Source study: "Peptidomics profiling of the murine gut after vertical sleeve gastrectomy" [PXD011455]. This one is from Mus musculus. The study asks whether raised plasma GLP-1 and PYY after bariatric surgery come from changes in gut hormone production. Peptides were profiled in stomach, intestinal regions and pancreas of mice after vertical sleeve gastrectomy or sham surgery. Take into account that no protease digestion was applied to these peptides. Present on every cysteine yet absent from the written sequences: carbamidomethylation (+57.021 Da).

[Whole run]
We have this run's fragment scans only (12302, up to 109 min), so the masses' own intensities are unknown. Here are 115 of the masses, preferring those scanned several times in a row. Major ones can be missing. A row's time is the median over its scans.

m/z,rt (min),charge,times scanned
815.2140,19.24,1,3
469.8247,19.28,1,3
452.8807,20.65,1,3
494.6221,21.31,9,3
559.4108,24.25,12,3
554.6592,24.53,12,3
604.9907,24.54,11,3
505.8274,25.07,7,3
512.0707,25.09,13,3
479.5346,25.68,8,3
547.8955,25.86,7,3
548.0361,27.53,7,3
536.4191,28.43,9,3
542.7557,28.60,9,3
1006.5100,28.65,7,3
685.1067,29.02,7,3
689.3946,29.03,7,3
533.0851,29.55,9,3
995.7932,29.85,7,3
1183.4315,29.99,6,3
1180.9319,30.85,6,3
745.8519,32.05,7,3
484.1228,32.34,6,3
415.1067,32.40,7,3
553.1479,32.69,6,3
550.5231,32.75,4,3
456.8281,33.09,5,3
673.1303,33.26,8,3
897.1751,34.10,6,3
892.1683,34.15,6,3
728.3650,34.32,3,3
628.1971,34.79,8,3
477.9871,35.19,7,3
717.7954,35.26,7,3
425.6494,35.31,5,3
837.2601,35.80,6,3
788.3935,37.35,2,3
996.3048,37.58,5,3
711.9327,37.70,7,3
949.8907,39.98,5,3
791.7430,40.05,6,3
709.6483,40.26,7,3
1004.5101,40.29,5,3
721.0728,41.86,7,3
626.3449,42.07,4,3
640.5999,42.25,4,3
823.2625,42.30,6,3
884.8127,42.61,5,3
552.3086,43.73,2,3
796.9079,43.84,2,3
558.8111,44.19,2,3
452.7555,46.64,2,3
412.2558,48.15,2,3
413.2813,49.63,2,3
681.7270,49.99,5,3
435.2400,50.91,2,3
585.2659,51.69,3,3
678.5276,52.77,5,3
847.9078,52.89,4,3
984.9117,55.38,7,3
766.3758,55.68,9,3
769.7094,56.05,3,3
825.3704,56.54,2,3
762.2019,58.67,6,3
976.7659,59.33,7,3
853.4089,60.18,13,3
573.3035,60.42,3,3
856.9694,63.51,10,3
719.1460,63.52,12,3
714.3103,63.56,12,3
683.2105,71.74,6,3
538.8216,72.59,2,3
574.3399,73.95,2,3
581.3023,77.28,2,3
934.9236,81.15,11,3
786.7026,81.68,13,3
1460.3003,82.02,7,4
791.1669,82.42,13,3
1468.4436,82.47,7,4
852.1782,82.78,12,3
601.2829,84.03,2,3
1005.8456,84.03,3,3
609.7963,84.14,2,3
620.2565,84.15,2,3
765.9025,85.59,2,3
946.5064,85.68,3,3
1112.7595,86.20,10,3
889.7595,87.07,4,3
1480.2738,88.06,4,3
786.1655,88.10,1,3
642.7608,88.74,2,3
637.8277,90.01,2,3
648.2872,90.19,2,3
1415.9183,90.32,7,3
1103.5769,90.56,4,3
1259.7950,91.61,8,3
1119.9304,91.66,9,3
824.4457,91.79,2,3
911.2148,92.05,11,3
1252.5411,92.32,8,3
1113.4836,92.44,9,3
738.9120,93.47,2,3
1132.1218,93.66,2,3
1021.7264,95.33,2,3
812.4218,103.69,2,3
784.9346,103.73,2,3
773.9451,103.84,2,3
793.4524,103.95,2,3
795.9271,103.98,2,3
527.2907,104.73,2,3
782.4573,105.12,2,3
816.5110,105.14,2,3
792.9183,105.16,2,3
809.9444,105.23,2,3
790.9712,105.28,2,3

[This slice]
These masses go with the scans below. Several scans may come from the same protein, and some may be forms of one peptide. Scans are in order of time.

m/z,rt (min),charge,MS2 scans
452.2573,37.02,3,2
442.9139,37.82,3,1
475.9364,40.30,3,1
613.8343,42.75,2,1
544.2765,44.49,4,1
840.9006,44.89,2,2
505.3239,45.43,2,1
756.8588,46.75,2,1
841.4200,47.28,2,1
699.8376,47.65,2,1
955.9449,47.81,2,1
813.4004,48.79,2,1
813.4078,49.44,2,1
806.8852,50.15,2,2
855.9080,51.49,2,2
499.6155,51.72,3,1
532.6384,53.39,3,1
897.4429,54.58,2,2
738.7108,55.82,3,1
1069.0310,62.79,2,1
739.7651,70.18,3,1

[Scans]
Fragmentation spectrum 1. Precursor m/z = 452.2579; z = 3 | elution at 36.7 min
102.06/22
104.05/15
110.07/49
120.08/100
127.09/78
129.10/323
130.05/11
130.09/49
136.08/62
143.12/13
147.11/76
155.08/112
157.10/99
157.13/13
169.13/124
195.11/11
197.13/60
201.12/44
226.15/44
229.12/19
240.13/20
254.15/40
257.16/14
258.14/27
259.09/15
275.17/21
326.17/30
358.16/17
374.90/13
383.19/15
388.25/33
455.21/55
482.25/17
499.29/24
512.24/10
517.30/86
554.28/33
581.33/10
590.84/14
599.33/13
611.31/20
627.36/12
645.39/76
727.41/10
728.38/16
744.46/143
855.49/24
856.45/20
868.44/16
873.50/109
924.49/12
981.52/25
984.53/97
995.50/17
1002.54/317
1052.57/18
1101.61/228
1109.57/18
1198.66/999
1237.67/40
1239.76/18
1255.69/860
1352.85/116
Shortlist: {"VGPVEEVKELQK": "99%"}
Assignments: y10 = 1198.66, y11 = 1255.69, a2 = 129.10, y8 = 1002.54, y9 = 1101.61, y6 = 744.46, internal PV-CO = 169.13, internal GP = 155.08, y7 = 873.50, b2 = 157.10, y8-H2O = 984.53, y4 = 517.30, internal GP-CO = 127.09, y1 = 147.11, y5 = 645.39, internal PV = 197.13, internal PVEE = 455.21, y1-NH3 = 130.09, a3 = 226.15, internal VE-CO = 201.12, b3 = 254.15, y11-H2O = 1237.67, y3 = 388.25, internal PVEEV = 554.28, internal PVE = 326.17, y2-NH3 = 258.14, y7-H2O = 855.49, y4-H2O = 499.29, imm E = 102.06, y2 = 275.17, b6 = 611.31, internal VE = 229.12, b5 = 482.25, internal VEE = 358.16, internal GPVE = 383.19, internal EE = 259.09, y2-H2O = 257.16

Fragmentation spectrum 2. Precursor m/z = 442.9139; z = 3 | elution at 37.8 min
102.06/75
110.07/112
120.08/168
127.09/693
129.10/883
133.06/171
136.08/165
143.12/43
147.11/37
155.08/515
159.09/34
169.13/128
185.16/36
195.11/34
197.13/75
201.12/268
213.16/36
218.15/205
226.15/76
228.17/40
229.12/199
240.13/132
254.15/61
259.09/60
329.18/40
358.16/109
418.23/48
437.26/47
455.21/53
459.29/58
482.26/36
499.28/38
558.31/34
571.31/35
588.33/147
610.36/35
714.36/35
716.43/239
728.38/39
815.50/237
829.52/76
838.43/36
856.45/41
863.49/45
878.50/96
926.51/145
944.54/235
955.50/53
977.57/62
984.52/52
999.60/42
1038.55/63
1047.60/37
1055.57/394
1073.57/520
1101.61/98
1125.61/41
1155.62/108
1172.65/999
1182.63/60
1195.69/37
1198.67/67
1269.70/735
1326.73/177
Shortlist: {"GPVEEVKELQKA": "99%"}
Assignments: y10 = 1172.65, y11 = 1269.70, a2 = 127.09, y9 = 1073.57, b2 = 155.08, y9-H2O = 1055.57, y2-NH3 = 201.12, y6 = 716.43, y7 = 815.50, y8 = 944.54, y2 = 218.15, internal VE = 229.12, precursor = 1326.73, y5 = 588.33, internal PV-CO = 169.13, internal VEE = 358.16, y10-NH3 = 1155.62, a3 = 226.15, internal PV = 197.13, imm E = 102.06, b3 = 254.15, internal EE = 259.09, y4 = 459.29, y3-NH3 = 329.18, internal VK = 228.17, internal KELQ = 499.28, b9-H2O²⁺ = 482.26, y5-NH3 = 571.31

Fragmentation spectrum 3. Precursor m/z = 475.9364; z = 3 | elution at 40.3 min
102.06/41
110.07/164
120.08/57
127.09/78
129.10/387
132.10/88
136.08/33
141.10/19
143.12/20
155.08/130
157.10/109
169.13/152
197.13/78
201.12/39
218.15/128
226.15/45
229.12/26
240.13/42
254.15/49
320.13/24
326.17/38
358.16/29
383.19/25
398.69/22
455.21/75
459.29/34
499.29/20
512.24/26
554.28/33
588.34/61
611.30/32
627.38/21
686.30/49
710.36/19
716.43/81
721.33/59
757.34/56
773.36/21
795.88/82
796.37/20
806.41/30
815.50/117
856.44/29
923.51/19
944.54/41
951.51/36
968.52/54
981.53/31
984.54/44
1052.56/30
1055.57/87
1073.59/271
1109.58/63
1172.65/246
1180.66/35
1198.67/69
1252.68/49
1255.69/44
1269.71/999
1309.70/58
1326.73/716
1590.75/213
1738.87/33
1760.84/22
Relative to scan 1, the neutral mass is about 71.04 Da heavier. Shared peaks include scan 1's b2, b3 and b6. Shifted by that mass: scan 1's y1 to 218.15 (y2 here), y3 to 459.29 (y4 here), y4 to 588.34 (y5 here), y5 to 716.43 (y6 here), y6 to 815.50 (y7 here).
Shortlist: {"VGPVEEVKELQKA": "99%"}
Assignments: y11 = 1269.71, y12 = 1326.73, a2 = 129.10, y9 = 1073.59, y10 = 1172.65, internal PV-CO = 169.13, internal GP = 155.08, y2 = 218.15, y7 = 815.50, b2 = 157.10, y9-H2O = 1055.57, y6 = 716.43, internal PV = 197.13, internal GP-CO = 127.09, internal PVEE = 455.21, y5 = 588.34, y12-NH3 = 1309.70, y11-NH3 = 1252.68, b3 = 254.15, a3 = 226.15, y8 = 944.54, imm E = 102.06, y2-NH3 = 201.12, internal PVE = 326.17, y4 = 459.29, internal PVEEV = 554.28, b6 = 611.30, internal VEE = 358.16, internal VE = 229.12, internal GPVE = 383.19, internal KELQ = 499.29

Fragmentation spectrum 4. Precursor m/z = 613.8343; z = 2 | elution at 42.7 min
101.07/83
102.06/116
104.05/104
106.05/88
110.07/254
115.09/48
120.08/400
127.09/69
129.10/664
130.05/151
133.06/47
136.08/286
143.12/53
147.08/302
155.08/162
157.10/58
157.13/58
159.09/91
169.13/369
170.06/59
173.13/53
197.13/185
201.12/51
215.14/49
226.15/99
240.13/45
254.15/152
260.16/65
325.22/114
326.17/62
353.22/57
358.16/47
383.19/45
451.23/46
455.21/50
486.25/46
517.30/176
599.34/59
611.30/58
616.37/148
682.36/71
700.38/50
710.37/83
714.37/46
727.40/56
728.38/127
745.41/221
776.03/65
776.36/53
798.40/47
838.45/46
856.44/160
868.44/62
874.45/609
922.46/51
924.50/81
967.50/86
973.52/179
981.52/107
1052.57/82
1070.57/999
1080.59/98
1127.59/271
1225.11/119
Compared with scan 1, the neutral mass is about 128.10 Da lighter. Recurring here: scan 1's b2, b3 and b6. Shifted by that mass: scan 1's y2 to 147.08 (y1 here), y3 to 260.16 (y2 here), y5 to 517.30 (y4 here), y6 to 616.37 (y5 here), y7 to 745.41 (y6 here).
Shortlist: {"VGPVEEVKELQ": "99%"}
Assignments: y9 = 1070.57, a2 = 129.10, y7 = 874.45, internal PV-CO = 169.13, y1 = 147.08, y10 = 1127.59, y6 = 745.41, internal PV = 197.13, y8 = 973.52, y4 = 517.30, internal GP = 155.08, y7-H2O = 856.44, b3 = 254.15, y1-NH3 = 130.05, y5 = 616.37, y6-NH3 = 728.38, imm E = 102.06, a4 = 325.22, a3 = 226.15, b10 = 1080.59, b9 = 967.50, b7 = 710.37, y9-H2O = 1052.57, internal GP-CO = 127.09, y2 = 260.16, internal PVE = 326.17, y5-NH3 = 599.34, b2 = 157.10, b6 = 611.30, b4 = 353.22, y6-H2O = 727.40, internal PVEE = 455.21, internal VEE = 358.16, internal EEVK = 486.25, b8 = 838.45, internal GPVE = 383.19

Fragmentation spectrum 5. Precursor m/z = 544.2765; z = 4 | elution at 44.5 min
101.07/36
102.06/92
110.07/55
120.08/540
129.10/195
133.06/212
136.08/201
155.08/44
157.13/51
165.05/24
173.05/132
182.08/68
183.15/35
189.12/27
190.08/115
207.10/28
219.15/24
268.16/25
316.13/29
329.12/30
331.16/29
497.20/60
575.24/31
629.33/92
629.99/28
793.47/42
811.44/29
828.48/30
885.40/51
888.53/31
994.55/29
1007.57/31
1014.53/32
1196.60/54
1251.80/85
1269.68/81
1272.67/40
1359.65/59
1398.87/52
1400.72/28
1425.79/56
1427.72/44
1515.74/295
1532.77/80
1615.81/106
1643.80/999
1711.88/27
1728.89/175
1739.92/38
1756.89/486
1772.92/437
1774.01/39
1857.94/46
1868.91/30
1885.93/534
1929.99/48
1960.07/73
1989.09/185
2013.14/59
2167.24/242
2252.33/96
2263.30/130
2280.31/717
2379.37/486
Shortlist: {"VTRKAYWQVHMDQLEVGN": "90%"}
Assignments: b13 = 1643.80, b15 = 1885.93, b14 = 1756.89, b12 = 1515.74, y1 = 133.06, imm Y = 136.08, a14 = 1728.89, y2-NH3 = 173.05, y2 = 190.08, a13 = 1615.81, imm E = 102.06, b10 = 1269.68, imm H = 110.07, a15 = 1857.94, imm Q = 101.07, b15-NH3 = 1868.91, b11 = 1400.72

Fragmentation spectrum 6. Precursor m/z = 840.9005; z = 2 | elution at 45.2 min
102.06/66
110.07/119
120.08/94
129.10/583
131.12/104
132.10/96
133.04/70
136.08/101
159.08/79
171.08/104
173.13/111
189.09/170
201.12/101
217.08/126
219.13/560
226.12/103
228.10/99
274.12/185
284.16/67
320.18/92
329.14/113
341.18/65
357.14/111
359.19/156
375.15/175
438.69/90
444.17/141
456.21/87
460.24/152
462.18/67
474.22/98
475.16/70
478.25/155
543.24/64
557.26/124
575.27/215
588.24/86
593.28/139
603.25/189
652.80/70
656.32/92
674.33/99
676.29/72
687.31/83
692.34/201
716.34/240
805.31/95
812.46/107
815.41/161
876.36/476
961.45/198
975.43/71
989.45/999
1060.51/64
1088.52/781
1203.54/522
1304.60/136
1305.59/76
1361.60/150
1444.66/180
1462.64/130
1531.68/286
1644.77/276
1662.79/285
Shortlist: {"LCKGGCEAIVDTGTSL": "99%"}
Assignments: b9 = 989.45, b10 = 1088.52, y2 = 219.13, b11 = 1203.54, b8 = 876.36, b15-H2O = 1531.68, y6-H2O = 575.27, y7 = 692.34, a9 = 961.45, b2 = 274.12, b14-H2O = 1444.66, internal DTGT = 375.15, internal TS = 189.09, y4-H2O = 359.19, y5 = 478.25, y5-H2O = 460.24, b13 = 1361.60, y6 = 593.28, b12 = 1304.60, internal DT = 217.08, internal TS-H2O = 171.08, y2-H2O = 201.12, y7-H2O = 674.33, y1 = 132.10, y3 = 320.18, b8²⁺ = 438.69, internal TG = 159.08, b6 = 676.29, imm C(cam) = 133.04, b12²⁺ = 652.80, imm E = 102.06

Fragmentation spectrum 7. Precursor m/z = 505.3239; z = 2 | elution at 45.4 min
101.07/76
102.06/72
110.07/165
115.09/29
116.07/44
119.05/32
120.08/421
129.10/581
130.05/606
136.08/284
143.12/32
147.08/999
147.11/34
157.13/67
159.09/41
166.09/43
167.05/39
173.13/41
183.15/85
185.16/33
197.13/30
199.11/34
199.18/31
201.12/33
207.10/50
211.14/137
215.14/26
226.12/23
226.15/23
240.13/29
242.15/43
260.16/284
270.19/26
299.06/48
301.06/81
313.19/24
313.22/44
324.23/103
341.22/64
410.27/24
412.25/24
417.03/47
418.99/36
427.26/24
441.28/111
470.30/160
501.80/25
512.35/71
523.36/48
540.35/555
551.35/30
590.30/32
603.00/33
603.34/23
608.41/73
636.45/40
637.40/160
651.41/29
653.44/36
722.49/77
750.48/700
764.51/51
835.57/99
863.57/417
Shortlist: {"KAIGAVPLIQ": "99%"}
Assignments: y1 = 147.08, b8 = 750.48, y1-NH3 = 130.05, b6 = 540.35, b9 = 863.57, y2 = 260.16, b7 = 637.40, y4 = 470.30, internal PL = 211.14, b5 = 441.28, internal PLI = 324.23, a9 = 835.57, internal PL-CO = 183.15, a8 = 722.49, a6 = 512.35, internal IGAV = 341.22, b3 = 313.22, y2-H2O = 242.15, internal VP = 197.13, internal AIGA = 313.19

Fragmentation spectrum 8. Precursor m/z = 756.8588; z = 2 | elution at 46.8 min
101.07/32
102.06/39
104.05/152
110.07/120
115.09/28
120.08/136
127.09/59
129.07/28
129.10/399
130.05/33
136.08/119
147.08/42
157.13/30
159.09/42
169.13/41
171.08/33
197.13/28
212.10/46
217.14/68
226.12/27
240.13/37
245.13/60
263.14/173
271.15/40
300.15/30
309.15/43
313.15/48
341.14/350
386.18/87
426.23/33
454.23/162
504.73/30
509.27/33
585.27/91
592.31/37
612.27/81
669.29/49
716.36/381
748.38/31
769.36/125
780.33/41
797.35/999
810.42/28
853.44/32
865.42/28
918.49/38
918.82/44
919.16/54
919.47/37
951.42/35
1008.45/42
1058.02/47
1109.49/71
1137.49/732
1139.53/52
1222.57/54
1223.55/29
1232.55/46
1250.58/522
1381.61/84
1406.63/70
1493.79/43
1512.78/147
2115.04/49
Shortlist: {"NRDPEGQPGGELML": "99%"}
Assignments: b7 = 797.35, b11 = 1137.49, b12 = 1250.58, y7 = 716.36, internal PGGE = 341.14, y2 = 263.14, internal PGGEL = 454.23, imm M = 104.05, a7 = 769.36, internal PGGELM = 585.27, b3 = 386.18, b13 = 1381.61, b5 = 612.27, a11 = 1109.49, y2-H2O = 245.13, b12-H2O = 1232.55, internal PGG = 212.10, b10 = 1008.45, b7-NH3 = 780.33, b2 = 271.15, imm E = 102.06, b9 = 951.42, internal GEL = 300.15, b10²⁺ = 504.73, internal QP = 226.12

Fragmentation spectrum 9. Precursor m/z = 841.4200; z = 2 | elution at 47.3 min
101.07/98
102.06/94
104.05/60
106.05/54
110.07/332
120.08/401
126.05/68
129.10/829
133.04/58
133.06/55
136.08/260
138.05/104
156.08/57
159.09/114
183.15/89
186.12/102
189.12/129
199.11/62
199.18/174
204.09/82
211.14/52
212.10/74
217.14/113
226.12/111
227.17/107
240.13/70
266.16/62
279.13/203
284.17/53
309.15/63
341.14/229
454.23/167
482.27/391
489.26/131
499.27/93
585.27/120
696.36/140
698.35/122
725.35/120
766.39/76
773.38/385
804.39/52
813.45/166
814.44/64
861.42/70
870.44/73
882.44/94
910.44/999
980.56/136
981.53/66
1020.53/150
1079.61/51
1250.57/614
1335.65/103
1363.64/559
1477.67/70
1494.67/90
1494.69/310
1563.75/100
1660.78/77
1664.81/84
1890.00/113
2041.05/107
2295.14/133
Shortlist: {"LNRDPEGQPGGELMLG-[-0.9840]": "90%"}
Assignments: b8 = 910.44, b12 = 1250.57, b13 = 1363.64, b14 = 1494.69, internal PGGE = 341.14, internal PGGEL = 454.23, b6 = 725.35, internal PGGELM = 585.27, imm Q = 101.07, imm E = 102.06, y9-H2O = 882.44, b4 = 499.27, internal PGG = 212.10, b14-NH3 = 1477.67, imm M = 104.05, b15²⁺ = 804.39

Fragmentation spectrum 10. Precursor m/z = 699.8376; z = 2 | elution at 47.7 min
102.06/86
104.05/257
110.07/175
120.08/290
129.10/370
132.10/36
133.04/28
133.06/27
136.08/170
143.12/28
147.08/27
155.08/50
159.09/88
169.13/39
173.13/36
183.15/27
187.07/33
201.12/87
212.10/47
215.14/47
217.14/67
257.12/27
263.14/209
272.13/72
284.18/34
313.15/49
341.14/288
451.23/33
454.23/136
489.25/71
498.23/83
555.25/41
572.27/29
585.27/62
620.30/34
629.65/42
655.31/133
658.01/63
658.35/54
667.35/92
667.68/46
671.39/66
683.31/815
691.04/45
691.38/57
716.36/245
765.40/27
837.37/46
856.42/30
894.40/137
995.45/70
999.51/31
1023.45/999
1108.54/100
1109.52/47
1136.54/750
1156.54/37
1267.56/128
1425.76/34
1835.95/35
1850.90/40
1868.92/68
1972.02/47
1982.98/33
Against scan 8, this peptide measures about 114.04 Da lighter. Shared peaks include scan 8's y2 and y7. Shifted by that mass: scan 8's b3 to 272.13 (b2 here), b5 to 498.23 (b4 here), b7 to 683.31 (b6 here), b9 to 837.37 (b8 here), b10 to 894.40 (b9 here).
Shortlist: {"RDPEGQPGGELML": "99%"}
Assignments: b10 = 1023.45, b6 = 683.31, b11 = 1136.54, internal PGGE = 341.14, imm M = 104.05, y7 = 716.36, y2 = 263.14, b9 = 894.40, internal PGGEL = 454.23, a6 = 655.31, b12 = 1267.56, a11 = 1108.54, imm E = 102.06, b4 = 498.23, b2 = 272.13, a10 = 995.45, internal PGGELM = 585.27, internal PG = 155.08, y11-H2O = 1109.52, internal PGG = 212.10, b8 = 837.37, b5 = 555.25, y1 = 132.10, internal EG = 187.07

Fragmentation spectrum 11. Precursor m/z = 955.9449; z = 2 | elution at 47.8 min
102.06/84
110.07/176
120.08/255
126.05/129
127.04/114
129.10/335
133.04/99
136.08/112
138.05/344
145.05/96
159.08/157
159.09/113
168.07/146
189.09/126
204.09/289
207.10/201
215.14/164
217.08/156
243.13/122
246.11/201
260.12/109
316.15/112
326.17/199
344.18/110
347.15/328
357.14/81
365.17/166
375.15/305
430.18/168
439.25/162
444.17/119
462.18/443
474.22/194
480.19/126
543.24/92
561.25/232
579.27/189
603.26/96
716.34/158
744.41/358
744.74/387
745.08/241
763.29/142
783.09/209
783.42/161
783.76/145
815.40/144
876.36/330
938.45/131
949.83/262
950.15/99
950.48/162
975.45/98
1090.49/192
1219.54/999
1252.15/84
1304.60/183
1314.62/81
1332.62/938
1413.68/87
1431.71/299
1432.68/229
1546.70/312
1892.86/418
Shortlist: {"ELTLCKGGCEAIVDTGTS": "90%"}
Assignments: b11 = 1219.54, b12 = 1332.62, y5-H2O = 462.18, y4-H2O = 347.15, b14 = 1546.70, internal DTGT = 375.15, b13 = 1431.71, y6-H2O = 561.25, y3-H2O = 246.11, y2 = 207.10, b3-H2O = 326.17, y6 = 579.27, y4 = 365.17, a2 = 215.14, b4-H2O = 439.25, b13²⁺ = 716.34, internal TG = 159.08, internal DT = 217.08, y5 = 480.19, y2-H2O = 189.09, b2 = 243.13, internal VDT = 316.15, b3 = 344.18, internal TGT = 260.12, imm C(cam) = 133.04, b13-H2O = 1413.68, a1 = 102.06, b12-H2O = 1314.62

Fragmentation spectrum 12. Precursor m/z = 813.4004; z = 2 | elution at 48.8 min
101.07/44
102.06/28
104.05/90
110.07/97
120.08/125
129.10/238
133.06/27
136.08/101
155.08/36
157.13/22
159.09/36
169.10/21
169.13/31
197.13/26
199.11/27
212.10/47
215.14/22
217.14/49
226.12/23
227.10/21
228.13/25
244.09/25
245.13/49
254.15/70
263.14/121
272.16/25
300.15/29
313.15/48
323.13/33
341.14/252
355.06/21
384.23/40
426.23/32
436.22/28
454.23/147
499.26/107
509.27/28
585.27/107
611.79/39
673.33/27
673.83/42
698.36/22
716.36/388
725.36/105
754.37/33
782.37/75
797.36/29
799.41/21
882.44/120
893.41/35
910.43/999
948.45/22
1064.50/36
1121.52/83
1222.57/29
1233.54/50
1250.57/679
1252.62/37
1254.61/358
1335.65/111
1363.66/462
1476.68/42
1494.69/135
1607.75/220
Against scan 8, the neutral mass is about 113.08 Da heavier. Recurring here: scan 8's y2 and y7. Moved by the same mass: that scan's b2 to 384.23 (b3 here), b3 to 499.26 (b4 here), b5 to 725.36 (b6 here), b7 to 910.43 (b8 here), b9 to 1064.50 (b10 here).
Shortlist: {"LNRDPEGQPGGELML": "99%"}
Assignments: b8 = 910.43, b12 = 1250.57, b13 = 1363.66, y7 = 716.36, internal PGGE = 341.14, internal PGGEL = 454.23, b14 = 1494.69, y2 = 263.14, a8 = 882.44, a13 = 1335.65, internal PGGELM = 585.27, b4 = 499.26, b6 = 725.36, imm M = 104.05, b11 = 1121.52, b7 = 782.37, b12-NH3 = 1233.54, y2-H2O = 245.13, internal PGG = 212.10, imm Q = 101.07, b14-H2O = 1476.68, b13-NH3²⁺ = 673.83, b3 = 384.23, internal PG = 155.08, b10 = 1064.50, b8-NH3 = 893.41, internal GEL = 300.15, imm E = 102.06, b13-H2O²⁺ = 673.33, internal PE-CO = 199.11, internal GGE = 244.09, b2 = 228.13, internal QP = 226.12, y7-H2O = 698.36, internal PE = 227.10

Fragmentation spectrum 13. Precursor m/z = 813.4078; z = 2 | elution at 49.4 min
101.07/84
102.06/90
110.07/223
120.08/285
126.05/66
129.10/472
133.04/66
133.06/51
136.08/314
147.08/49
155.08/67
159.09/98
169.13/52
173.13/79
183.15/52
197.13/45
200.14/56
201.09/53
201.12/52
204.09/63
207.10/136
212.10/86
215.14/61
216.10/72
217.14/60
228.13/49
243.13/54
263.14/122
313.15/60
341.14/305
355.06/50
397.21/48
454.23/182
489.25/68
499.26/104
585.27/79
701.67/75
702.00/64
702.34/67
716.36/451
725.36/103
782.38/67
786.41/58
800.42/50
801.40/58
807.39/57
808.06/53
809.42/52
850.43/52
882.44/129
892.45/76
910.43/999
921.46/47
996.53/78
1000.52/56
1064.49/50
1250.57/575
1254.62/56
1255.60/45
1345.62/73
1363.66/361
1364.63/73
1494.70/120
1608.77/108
The same precursor as scan 12. Recurring here: that scan's b6, b7, b8, b12, b13, b14, y2 and y7.
Shortlist: {"LNRDPEGQPGGELML": "90%"}
Assignments: b8 = 910.43, b12 = 1250.57, y7 = 716.36, b13 = 1363.66, internal PGGE = 341.14, internal PGGEL = 454.23, a8 = 882.44, y2 = 263.14, b14 = 1494.70, b4 = 499.26, b6 = 725.36, imm E = 102.06, internal PGG = 212.10, internal PGGELM = 585.27, b7 = 782.38, a2 = 200.14, b2 = 228.13

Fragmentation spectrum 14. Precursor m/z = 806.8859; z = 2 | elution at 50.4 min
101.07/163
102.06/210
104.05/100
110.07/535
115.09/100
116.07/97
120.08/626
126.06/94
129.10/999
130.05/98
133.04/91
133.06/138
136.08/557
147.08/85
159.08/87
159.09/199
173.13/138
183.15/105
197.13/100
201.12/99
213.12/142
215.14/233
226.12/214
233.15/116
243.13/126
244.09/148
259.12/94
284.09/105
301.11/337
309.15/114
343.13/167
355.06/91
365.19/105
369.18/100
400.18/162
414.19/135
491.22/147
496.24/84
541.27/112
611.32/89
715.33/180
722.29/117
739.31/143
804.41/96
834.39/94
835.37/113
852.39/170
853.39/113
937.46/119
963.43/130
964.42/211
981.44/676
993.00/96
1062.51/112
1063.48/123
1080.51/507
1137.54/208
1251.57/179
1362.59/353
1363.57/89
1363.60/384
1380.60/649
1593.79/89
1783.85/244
Shortlist: {"QVHMDQLEVGNELT": "99%"}
Assignments: b8 = 981.44, b12 = 1380.60, imm H = 110.07, b9 = 1080.51, b12-NH3 = 1363.60, b12-H2O = 1362.59, internal GNE = 301.11, y2-H2O = 215.14, b8-NH3 = 964.42, y1-H2O = 102.06, b10 = 1137.54, b11 = 1251.57, b7 = 852.39, a1 = 101.07, internal EVGN = 400.18, internal DQ = 244.09, b8²⁺ = 491.22, b6 = 739.31, internal GNEL = 414.19, b8-H2O = 963.43, internal LE = 243.13, b9-NH3 = 1063.48, b6-NH3 = 722.29, y2 = 233.15, b7-NH3 = 835.37, b9-H2O = 1062.51, b3 = 365.19, imm M = 104.05, b7-H2O = 834.39, b4 = 496.24

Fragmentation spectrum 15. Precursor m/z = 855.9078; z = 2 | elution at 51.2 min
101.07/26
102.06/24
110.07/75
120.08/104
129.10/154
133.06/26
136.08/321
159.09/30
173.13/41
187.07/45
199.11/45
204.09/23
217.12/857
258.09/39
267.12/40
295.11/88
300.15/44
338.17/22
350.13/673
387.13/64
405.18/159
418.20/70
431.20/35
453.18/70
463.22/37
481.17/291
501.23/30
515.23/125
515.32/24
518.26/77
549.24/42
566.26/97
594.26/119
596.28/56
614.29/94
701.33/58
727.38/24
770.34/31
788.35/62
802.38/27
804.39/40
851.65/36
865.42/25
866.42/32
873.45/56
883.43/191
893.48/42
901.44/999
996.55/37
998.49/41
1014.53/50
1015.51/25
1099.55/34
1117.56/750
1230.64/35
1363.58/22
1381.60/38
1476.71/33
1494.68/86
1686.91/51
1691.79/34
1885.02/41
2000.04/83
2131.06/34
Shortlist: {"GEYMIPCEKVSSLPT": "90%"}
Assignments: y2 = 217.12, y10 = 1117.56, b3 = 350.13, imm Y = 136.08, b4 = 481.17, internal PCEK = 515.23, b5 = 594.26, a5 = 566.26, internal PCEKV = 614.29, internal YM = 295.11, b13 = 1494.68, a4 = 453.18, internal PCE = 387.13, internal PCEKVS = 701.33, b2 = 187.07, y2-H2O = 199.11, internal YM-CO = 267.12, internal PC = 258.09, b12 = 1381.60, y11 = 1230.64, y10-H2O = 1099.55, b13-H2O = 1476.71, y1-H2O = 102.06, b12-H2O = 1363.58

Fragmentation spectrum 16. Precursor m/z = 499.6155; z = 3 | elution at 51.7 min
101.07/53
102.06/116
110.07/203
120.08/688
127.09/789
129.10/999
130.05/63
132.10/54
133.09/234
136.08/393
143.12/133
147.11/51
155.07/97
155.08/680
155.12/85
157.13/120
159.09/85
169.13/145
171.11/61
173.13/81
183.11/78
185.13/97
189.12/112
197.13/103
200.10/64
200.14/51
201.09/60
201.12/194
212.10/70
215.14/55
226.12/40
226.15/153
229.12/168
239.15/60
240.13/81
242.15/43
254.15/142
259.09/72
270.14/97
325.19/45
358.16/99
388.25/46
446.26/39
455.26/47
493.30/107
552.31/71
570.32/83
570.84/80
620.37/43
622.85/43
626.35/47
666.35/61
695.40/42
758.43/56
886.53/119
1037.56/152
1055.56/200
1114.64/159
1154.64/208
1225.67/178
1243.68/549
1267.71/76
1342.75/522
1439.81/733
Relative to scan 2, the neutral mass is about 170.10 Da heavier. The peaks in common include that scan's b2 and b3. Shifted by that mass: that scan's y2 to 388.25 (y4 here), y5 to 758.43 (y7 here), y6 to 886.53 (y8 here), y8 to 1114.64 (y10 here), y9 to 1243.68 (y11 here).
Shortlist: {"GPVEEVKELQKAIG": "99%"}
Assignments: a2 = 127.09, y13 = 1439.81, b2 = 155.08, y11 = 1243.68, y12 = 1342.75, internal VE-CO = 201.12, y11-H2O = 1225.67, internal VE = 229.12, y10 = 1114.64, a3 = 226.15, internal PV-CO = 169.13, b3 = 254.15, internal AI-CO = 157.13, y8 = 886.53, imm E = 102.06, y2 = 189.12, y9²⁺ = 493.30, internal PV = 197.13, internal VEE = 358.16, internal AI = 185.13, internal EE = 259.09, y2-H2O = 171.11, y7 = 758.43, imm Q = 101.07, internal KA = 200.14, y4 = 388.25, y3-H2O = 242.15

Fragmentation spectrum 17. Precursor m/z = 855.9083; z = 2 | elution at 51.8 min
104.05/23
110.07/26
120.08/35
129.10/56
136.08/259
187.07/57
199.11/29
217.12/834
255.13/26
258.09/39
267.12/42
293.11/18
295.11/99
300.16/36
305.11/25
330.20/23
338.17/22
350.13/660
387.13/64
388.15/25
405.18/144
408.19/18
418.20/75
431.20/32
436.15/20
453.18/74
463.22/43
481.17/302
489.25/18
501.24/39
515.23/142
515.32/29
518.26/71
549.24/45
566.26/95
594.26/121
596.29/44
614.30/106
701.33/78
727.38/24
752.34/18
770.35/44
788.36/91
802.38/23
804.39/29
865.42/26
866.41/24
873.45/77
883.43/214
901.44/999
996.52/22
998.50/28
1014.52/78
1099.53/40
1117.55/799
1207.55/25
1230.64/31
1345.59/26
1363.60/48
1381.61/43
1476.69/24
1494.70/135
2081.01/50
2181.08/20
Same precursor as scan 15. Recurring here: scan 15's b3, b4, b5, b12, b13, y2, y10 and y11.
Shortlist: {"GEYMIPCEKVSSLPT": "99%"}
Assignments: y2 = 217.12, y10 = 1117.55, b3 = 350.13, b4 = 481.17, imm Y = 136.08, internal PCEK = 515.23, b13 = 1494.70, b5 = 594.26, internal PCEKV = 614.30, internal YM = 295.11, a5 = 566.26, internal PCEKVS = 701.33, a4 = 453.18, internal PCE = 387.13, b2 = 187.07, b12-H2O = 1363.60, b12 = 1381.61, internal YM-CO = 267.12, y10-H2O = 1099.53, internal PC = 258.09, y11 = 1230.64, y2-H2O = 199.11, b10 = 1207.55, b13-H2O = 1476.69, imm M = 104.05, y3 = 330.20, internal YMI = 408.19, internal EY = 293.11

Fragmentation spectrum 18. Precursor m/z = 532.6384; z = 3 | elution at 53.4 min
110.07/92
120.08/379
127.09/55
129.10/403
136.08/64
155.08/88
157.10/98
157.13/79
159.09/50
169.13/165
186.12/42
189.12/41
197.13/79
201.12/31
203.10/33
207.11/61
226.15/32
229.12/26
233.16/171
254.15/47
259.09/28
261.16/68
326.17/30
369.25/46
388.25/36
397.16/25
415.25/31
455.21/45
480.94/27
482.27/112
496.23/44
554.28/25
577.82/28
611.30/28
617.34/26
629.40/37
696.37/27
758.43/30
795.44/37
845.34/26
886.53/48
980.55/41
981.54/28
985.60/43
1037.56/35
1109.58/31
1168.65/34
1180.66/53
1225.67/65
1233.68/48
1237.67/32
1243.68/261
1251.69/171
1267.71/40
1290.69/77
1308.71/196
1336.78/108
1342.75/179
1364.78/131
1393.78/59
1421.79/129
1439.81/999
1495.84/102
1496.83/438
Relative to scan 16, the neutral mass is about 99.07 Da heavier. Shared peaks include that scan's y2, y4, y7, y8, y11, y12 and y13. Shifted by that mass: scan 16's b2 to 254.15 (b3 here).
Shortlist: {"VGPVEEVKELQKAIG": "99%"}
Assignments: y13 = 1439.81, y14 = 1496.83, a2 = 129.10, y11 = 1243.68, y12 = 1342.75, internal PV-CO = 169.13, y13-H2O = 1421.79, b2 = 157.10, internal GP = 155.08, internal PV = 197.13, y11-H2O = 1225.67, internal GP-CO = 127.09, y8 = 886.53, b3 = 254.15, internal PVEE = 455.21, y9 = 985.60, y2 = 189.12, y6 = 629.40, y4 = 388.25, a3 = 226.15, internal VE-CO = 201.12, internal PVE = 326.17, y7 = 758.43, internal EE = 259.09, b6 = 611.30, internal VE = 229.12, internal PVEEV = 554.28

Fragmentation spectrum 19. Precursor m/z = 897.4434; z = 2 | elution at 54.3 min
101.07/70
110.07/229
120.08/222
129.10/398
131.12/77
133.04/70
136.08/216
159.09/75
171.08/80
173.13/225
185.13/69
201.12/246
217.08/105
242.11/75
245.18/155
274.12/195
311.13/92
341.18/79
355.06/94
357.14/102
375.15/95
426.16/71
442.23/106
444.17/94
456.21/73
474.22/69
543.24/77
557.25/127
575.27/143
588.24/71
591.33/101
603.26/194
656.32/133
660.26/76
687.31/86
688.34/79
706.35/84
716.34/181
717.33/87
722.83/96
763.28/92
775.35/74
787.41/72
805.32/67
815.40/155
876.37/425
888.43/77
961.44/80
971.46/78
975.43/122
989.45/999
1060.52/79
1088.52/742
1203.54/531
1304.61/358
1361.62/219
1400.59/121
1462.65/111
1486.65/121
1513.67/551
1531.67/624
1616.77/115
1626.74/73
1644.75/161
Compared with scan 6, this peptide measures about 113.09 Da heavier. Shared peaks include scan 6's b2, b8, b9, b10, b11, b12 and b13. Moved by the same mass: that scan's y1 to 245.18 (y2 here), y5 to 591.33 (y6 here), y6 to 706.35 (y7 here).
Shortlist: {"LCKGGCEAIVDTGTSLL": "99%"}
Assignments: b9 = 989.45, b10 = 1088.52, b15-H2O = 1531.67, b11 = 1203.54, b8 = 876.37, b12 = 1304.61, internal SL = 201.12, internal SL-CO = 173.13, b13 = 1361.62, b2 = 274.12, b16-H2O = 1644.75, y2 = 245.18, b14 = 1462.65, internal DT = 217.08, y6 = 591.33, b14-H2O²⁺ = 722.83, internal DTGT = 375.15, y7 = 706.35, a10 = 1060.52, y7-H2O = 688.34, b9-H2O = 971.46, precursor-H2O²⁺ = 888.43, b15²⁺ = 775.35, y8-H2O = 787.41, imm C(cam) = 133.04, internal AI = 185.13, b7 = 805.32

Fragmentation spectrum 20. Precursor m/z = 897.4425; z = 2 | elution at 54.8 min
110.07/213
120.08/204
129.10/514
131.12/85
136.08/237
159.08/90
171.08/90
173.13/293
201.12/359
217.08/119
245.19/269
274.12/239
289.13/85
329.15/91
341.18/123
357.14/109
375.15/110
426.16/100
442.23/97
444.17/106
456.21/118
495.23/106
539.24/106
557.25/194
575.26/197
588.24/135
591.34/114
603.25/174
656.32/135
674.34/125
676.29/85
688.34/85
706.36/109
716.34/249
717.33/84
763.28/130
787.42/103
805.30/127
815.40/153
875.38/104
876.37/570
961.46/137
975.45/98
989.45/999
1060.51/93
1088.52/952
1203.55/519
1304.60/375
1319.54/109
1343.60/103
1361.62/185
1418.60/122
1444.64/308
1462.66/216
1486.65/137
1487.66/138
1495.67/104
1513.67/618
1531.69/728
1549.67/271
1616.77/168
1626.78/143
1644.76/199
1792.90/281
The same precursor as scan 19. Recurring here: that scan's b10, b11, b12, b13, b14, y2, y6 and y7.
Shortlist: {"LCKGGCEAIVDTGTSLL": "99%"}
Assignments: b9 = 989.45, b10 = 1088.52, b15-H2O = 1531.69, b8 = 876.37, b11 = 1203.55, b12 = 1304.60, internal SL = 201.12, b14-H2O = 1444.64, internal SL-CO = 173.13, y2 = 245.19, b2 = 274.12, b14 = 1462.66, b16-H2O = 1644.76, b13 = 1361.62, a9 = 961.46, internal DT = 217.08, y6 = 591.34, internal DTGT = 375.15, y7 = 706.36, b9²⁺ = 495.23, y8-H2O = 787.42, b13-H2O = 1343.60, internal TG = 159.08, y7-H2O = 688.34, internal CK = 289.13, b6 = 676.29

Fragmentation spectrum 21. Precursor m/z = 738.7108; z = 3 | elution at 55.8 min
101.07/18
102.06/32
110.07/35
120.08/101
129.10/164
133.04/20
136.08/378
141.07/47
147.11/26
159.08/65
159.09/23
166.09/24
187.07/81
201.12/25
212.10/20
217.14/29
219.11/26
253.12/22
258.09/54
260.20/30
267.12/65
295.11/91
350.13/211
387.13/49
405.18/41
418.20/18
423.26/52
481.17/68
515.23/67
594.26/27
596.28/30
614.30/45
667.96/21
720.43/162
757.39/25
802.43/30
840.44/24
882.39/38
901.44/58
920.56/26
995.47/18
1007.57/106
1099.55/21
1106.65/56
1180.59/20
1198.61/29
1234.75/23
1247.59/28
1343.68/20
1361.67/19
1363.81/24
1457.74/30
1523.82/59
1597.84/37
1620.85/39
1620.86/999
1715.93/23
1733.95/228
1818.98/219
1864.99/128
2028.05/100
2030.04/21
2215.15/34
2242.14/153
Against scan 17, this peptide measures about 503.31 Da heavier. Shared peaks include that scan's b2, b3, b4 and b5. Shifted by that mass: that scan's y2 to 720.43 (y6 here), y10 to 1620.86 (y14 here), y11 to 1733.95 (y15 here).
Shortlist: {"GEYMIPCEKVSSLPTVYLK": "99%"}
Assignments: y14 = 1620.86, imm Y = 136.08, y15 = 1733.95, b3 = 350.13, y1-H2O = 129.10, y6 = 720.43, y16 = 1864.99, y9 = 1007.57, y17 = 2028.05, internal YM = 295.11, b2 = 187.07, b4 = 481.17, internal PCEK = 515.23, internal YM-CO = 267.12, a2 = 159.08, y13 = 1523.82, y10 = 1106.65, internal PC = 258.09, y3 = 423.26, internal PCE = 387.13, internal PCEKV = 614.30, imm E = 102.06, y2 = 260.20, y14-NH3²⁺ = 802.43, b5 = 594.26, y1 = 147.11, internal SL = 201.12, y15-H2O = 1715.93, y11 = 1234.75, imm C(cam) = 133.04

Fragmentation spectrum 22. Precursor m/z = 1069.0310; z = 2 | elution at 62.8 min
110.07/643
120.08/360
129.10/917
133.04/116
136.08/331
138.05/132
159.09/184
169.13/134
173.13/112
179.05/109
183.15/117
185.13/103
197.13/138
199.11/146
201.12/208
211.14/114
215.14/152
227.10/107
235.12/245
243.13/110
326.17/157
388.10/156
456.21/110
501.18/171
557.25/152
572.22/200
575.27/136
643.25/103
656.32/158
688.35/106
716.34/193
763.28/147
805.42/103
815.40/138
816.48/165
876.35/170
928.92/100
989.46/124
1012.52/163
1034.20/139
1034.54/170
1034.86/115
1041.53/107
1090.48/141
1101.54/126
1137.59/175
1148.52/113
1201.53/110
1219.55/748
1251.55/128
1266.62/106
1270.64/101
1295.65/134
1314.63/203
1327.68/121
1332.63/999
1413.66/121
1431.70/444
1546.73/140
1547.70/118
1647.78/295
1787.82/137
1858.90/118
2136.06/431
Relative to scan 11, this peptide measures about 226.17 Da heavier. Recurring here: scan 11's b2, b11, b12, b13 and b14.
Shortlist: {"ELTLCKGGCEAIVDTGTSLL": "90%"}
Assignments: b12 = 1332.63, b11 = 1219.55, b13 = 1431.70, b15 = 1647.78, b12-H2O = 1314.63, b3-H2O = 326.17, a2 = 215.14, b14 = 1546.73, b17-H2O = 1787.82, imm C(cam) = 133.04, b10 = 1148.52, b2 = 243.13, y7-H2O = 688.35

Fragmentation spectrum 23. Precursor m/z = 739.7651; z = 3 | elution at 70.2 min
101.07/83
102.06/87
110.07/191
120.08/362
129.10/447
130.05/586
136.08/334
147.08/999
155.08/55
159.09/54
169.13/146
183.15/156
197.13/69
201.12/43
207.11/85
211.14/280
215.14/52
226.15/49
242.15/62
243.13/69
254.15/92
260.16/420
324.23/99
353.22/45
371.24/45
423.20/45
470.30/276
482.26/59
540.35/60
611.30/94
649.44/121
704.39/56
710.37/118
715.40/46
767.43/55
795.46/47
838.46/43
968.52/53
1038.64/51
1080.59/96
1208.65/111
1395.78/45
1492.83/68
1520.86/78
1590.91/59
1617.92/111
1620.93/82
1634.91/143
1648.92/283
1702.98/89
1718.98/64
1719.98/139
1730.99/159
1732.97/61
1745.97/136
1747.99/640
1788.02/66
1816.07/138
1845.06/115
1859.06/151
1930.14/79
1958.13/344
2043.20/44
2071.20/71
Against scan 1, this peptide measures about 862.52 Da heavier. Shared peaks include scan 1's b3, b5 and b6.
Shortlist: {"VGPVEEVKELQKAIGAVPLIQ": "99%"}
Assignments: y1 = 147.08, b17 = 1747.99, y1-NH3 = 130.05, a2 = 129.10, y2 = 260.16, b19 = 1958.13, b16 = 1648.92, internal PL = 211.14, y4 = 470.30, internal PL-CO = 183.15, internal PV-CO = 169.13, a17 = 1719.98, b7 = 710.37, b11 = 1208.65, internal PLI = 324.23, b10 = 1080.59, b6 = 611.30, b3 = 254.15, imm E = 102.06, imm Q = 101.07, a16 = 1620.93, a19 = 1930.14, b14 = 1520.86, b20 = 2071.20, internal PV = 197.13, y2-NH3 = 243.13, y2-H2O = 242.15, b5 = 482.26, b13²⁺ = 704.39, internal GP = 155.08, a3 = 226.15, b4 = 353.22, a20 = 2043.20, b8 = 838.46

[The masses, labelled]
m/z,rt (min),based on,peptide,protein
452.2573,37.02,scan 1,VGPVEEVKELQK,Ctsd
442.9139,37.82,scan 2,GPVEEVKELQKA,Ctsd
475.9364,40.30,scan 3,VGPVEEVKELQKA,Ctsd
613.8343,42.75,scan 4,VGPVEEVKELQ,Ctsd
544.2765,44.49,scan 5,VTRKAYWQVHMDQLEVGN,Ctsd
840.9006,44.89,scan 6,LCKGGCEAIVDTGTSL,Ctsd
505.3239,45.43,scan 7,KAIGAVPLIQ,Ctsd
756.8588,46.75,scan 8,NRDPEGQPGGELML,Ctsd
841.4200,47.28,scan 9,LNRDPEGQPGGELMLG-[-0.9840],Ctsd
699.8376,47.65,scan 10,RDPEGQPGGELML,Ctsd
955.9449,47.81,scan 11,ELTLCKGGCEAIVDTGTS,Ctsd
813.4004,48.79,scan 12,LNRDPEGQPGGELML,Ctsd
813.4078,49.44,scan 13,LNRDPEGQPGGELML,Ctsd
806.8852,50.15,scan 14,QVHMDQLEVGNELT,Ctsd
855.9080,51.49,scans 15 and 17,GEYMIPCEKVSSLPT,Ctsd
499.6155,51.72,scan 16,GPVEEVKELQKAIG,Ctsd
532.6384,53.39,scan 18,VGPVEEVKELQKAIG,Ctsd
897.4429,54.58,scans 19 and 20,LCKGGCEAIVDTGTSLL,Ctsd
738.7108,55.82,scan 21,GEYMIPCEKVSSLPTVYLK,Ctsd
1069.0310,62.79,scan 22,ELTLCKGGCEAIVDTGTSLL,Ctsd
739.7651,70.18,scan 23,VGPVEEVKELQKAIGAVPLIQ,Ctsd

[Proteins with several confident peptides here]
- Scans 1, 2, 3, 4, 5, 6, 7, 8, 9, 10, 11, 12, 13, 14, 15, 16, 17, 18, 19, 20, 21, 22 and 23: 20 peptides of Cathepsin D (Ctsd, P18242). These scans cover residues 231-246 and 262-339 of its 410 residues.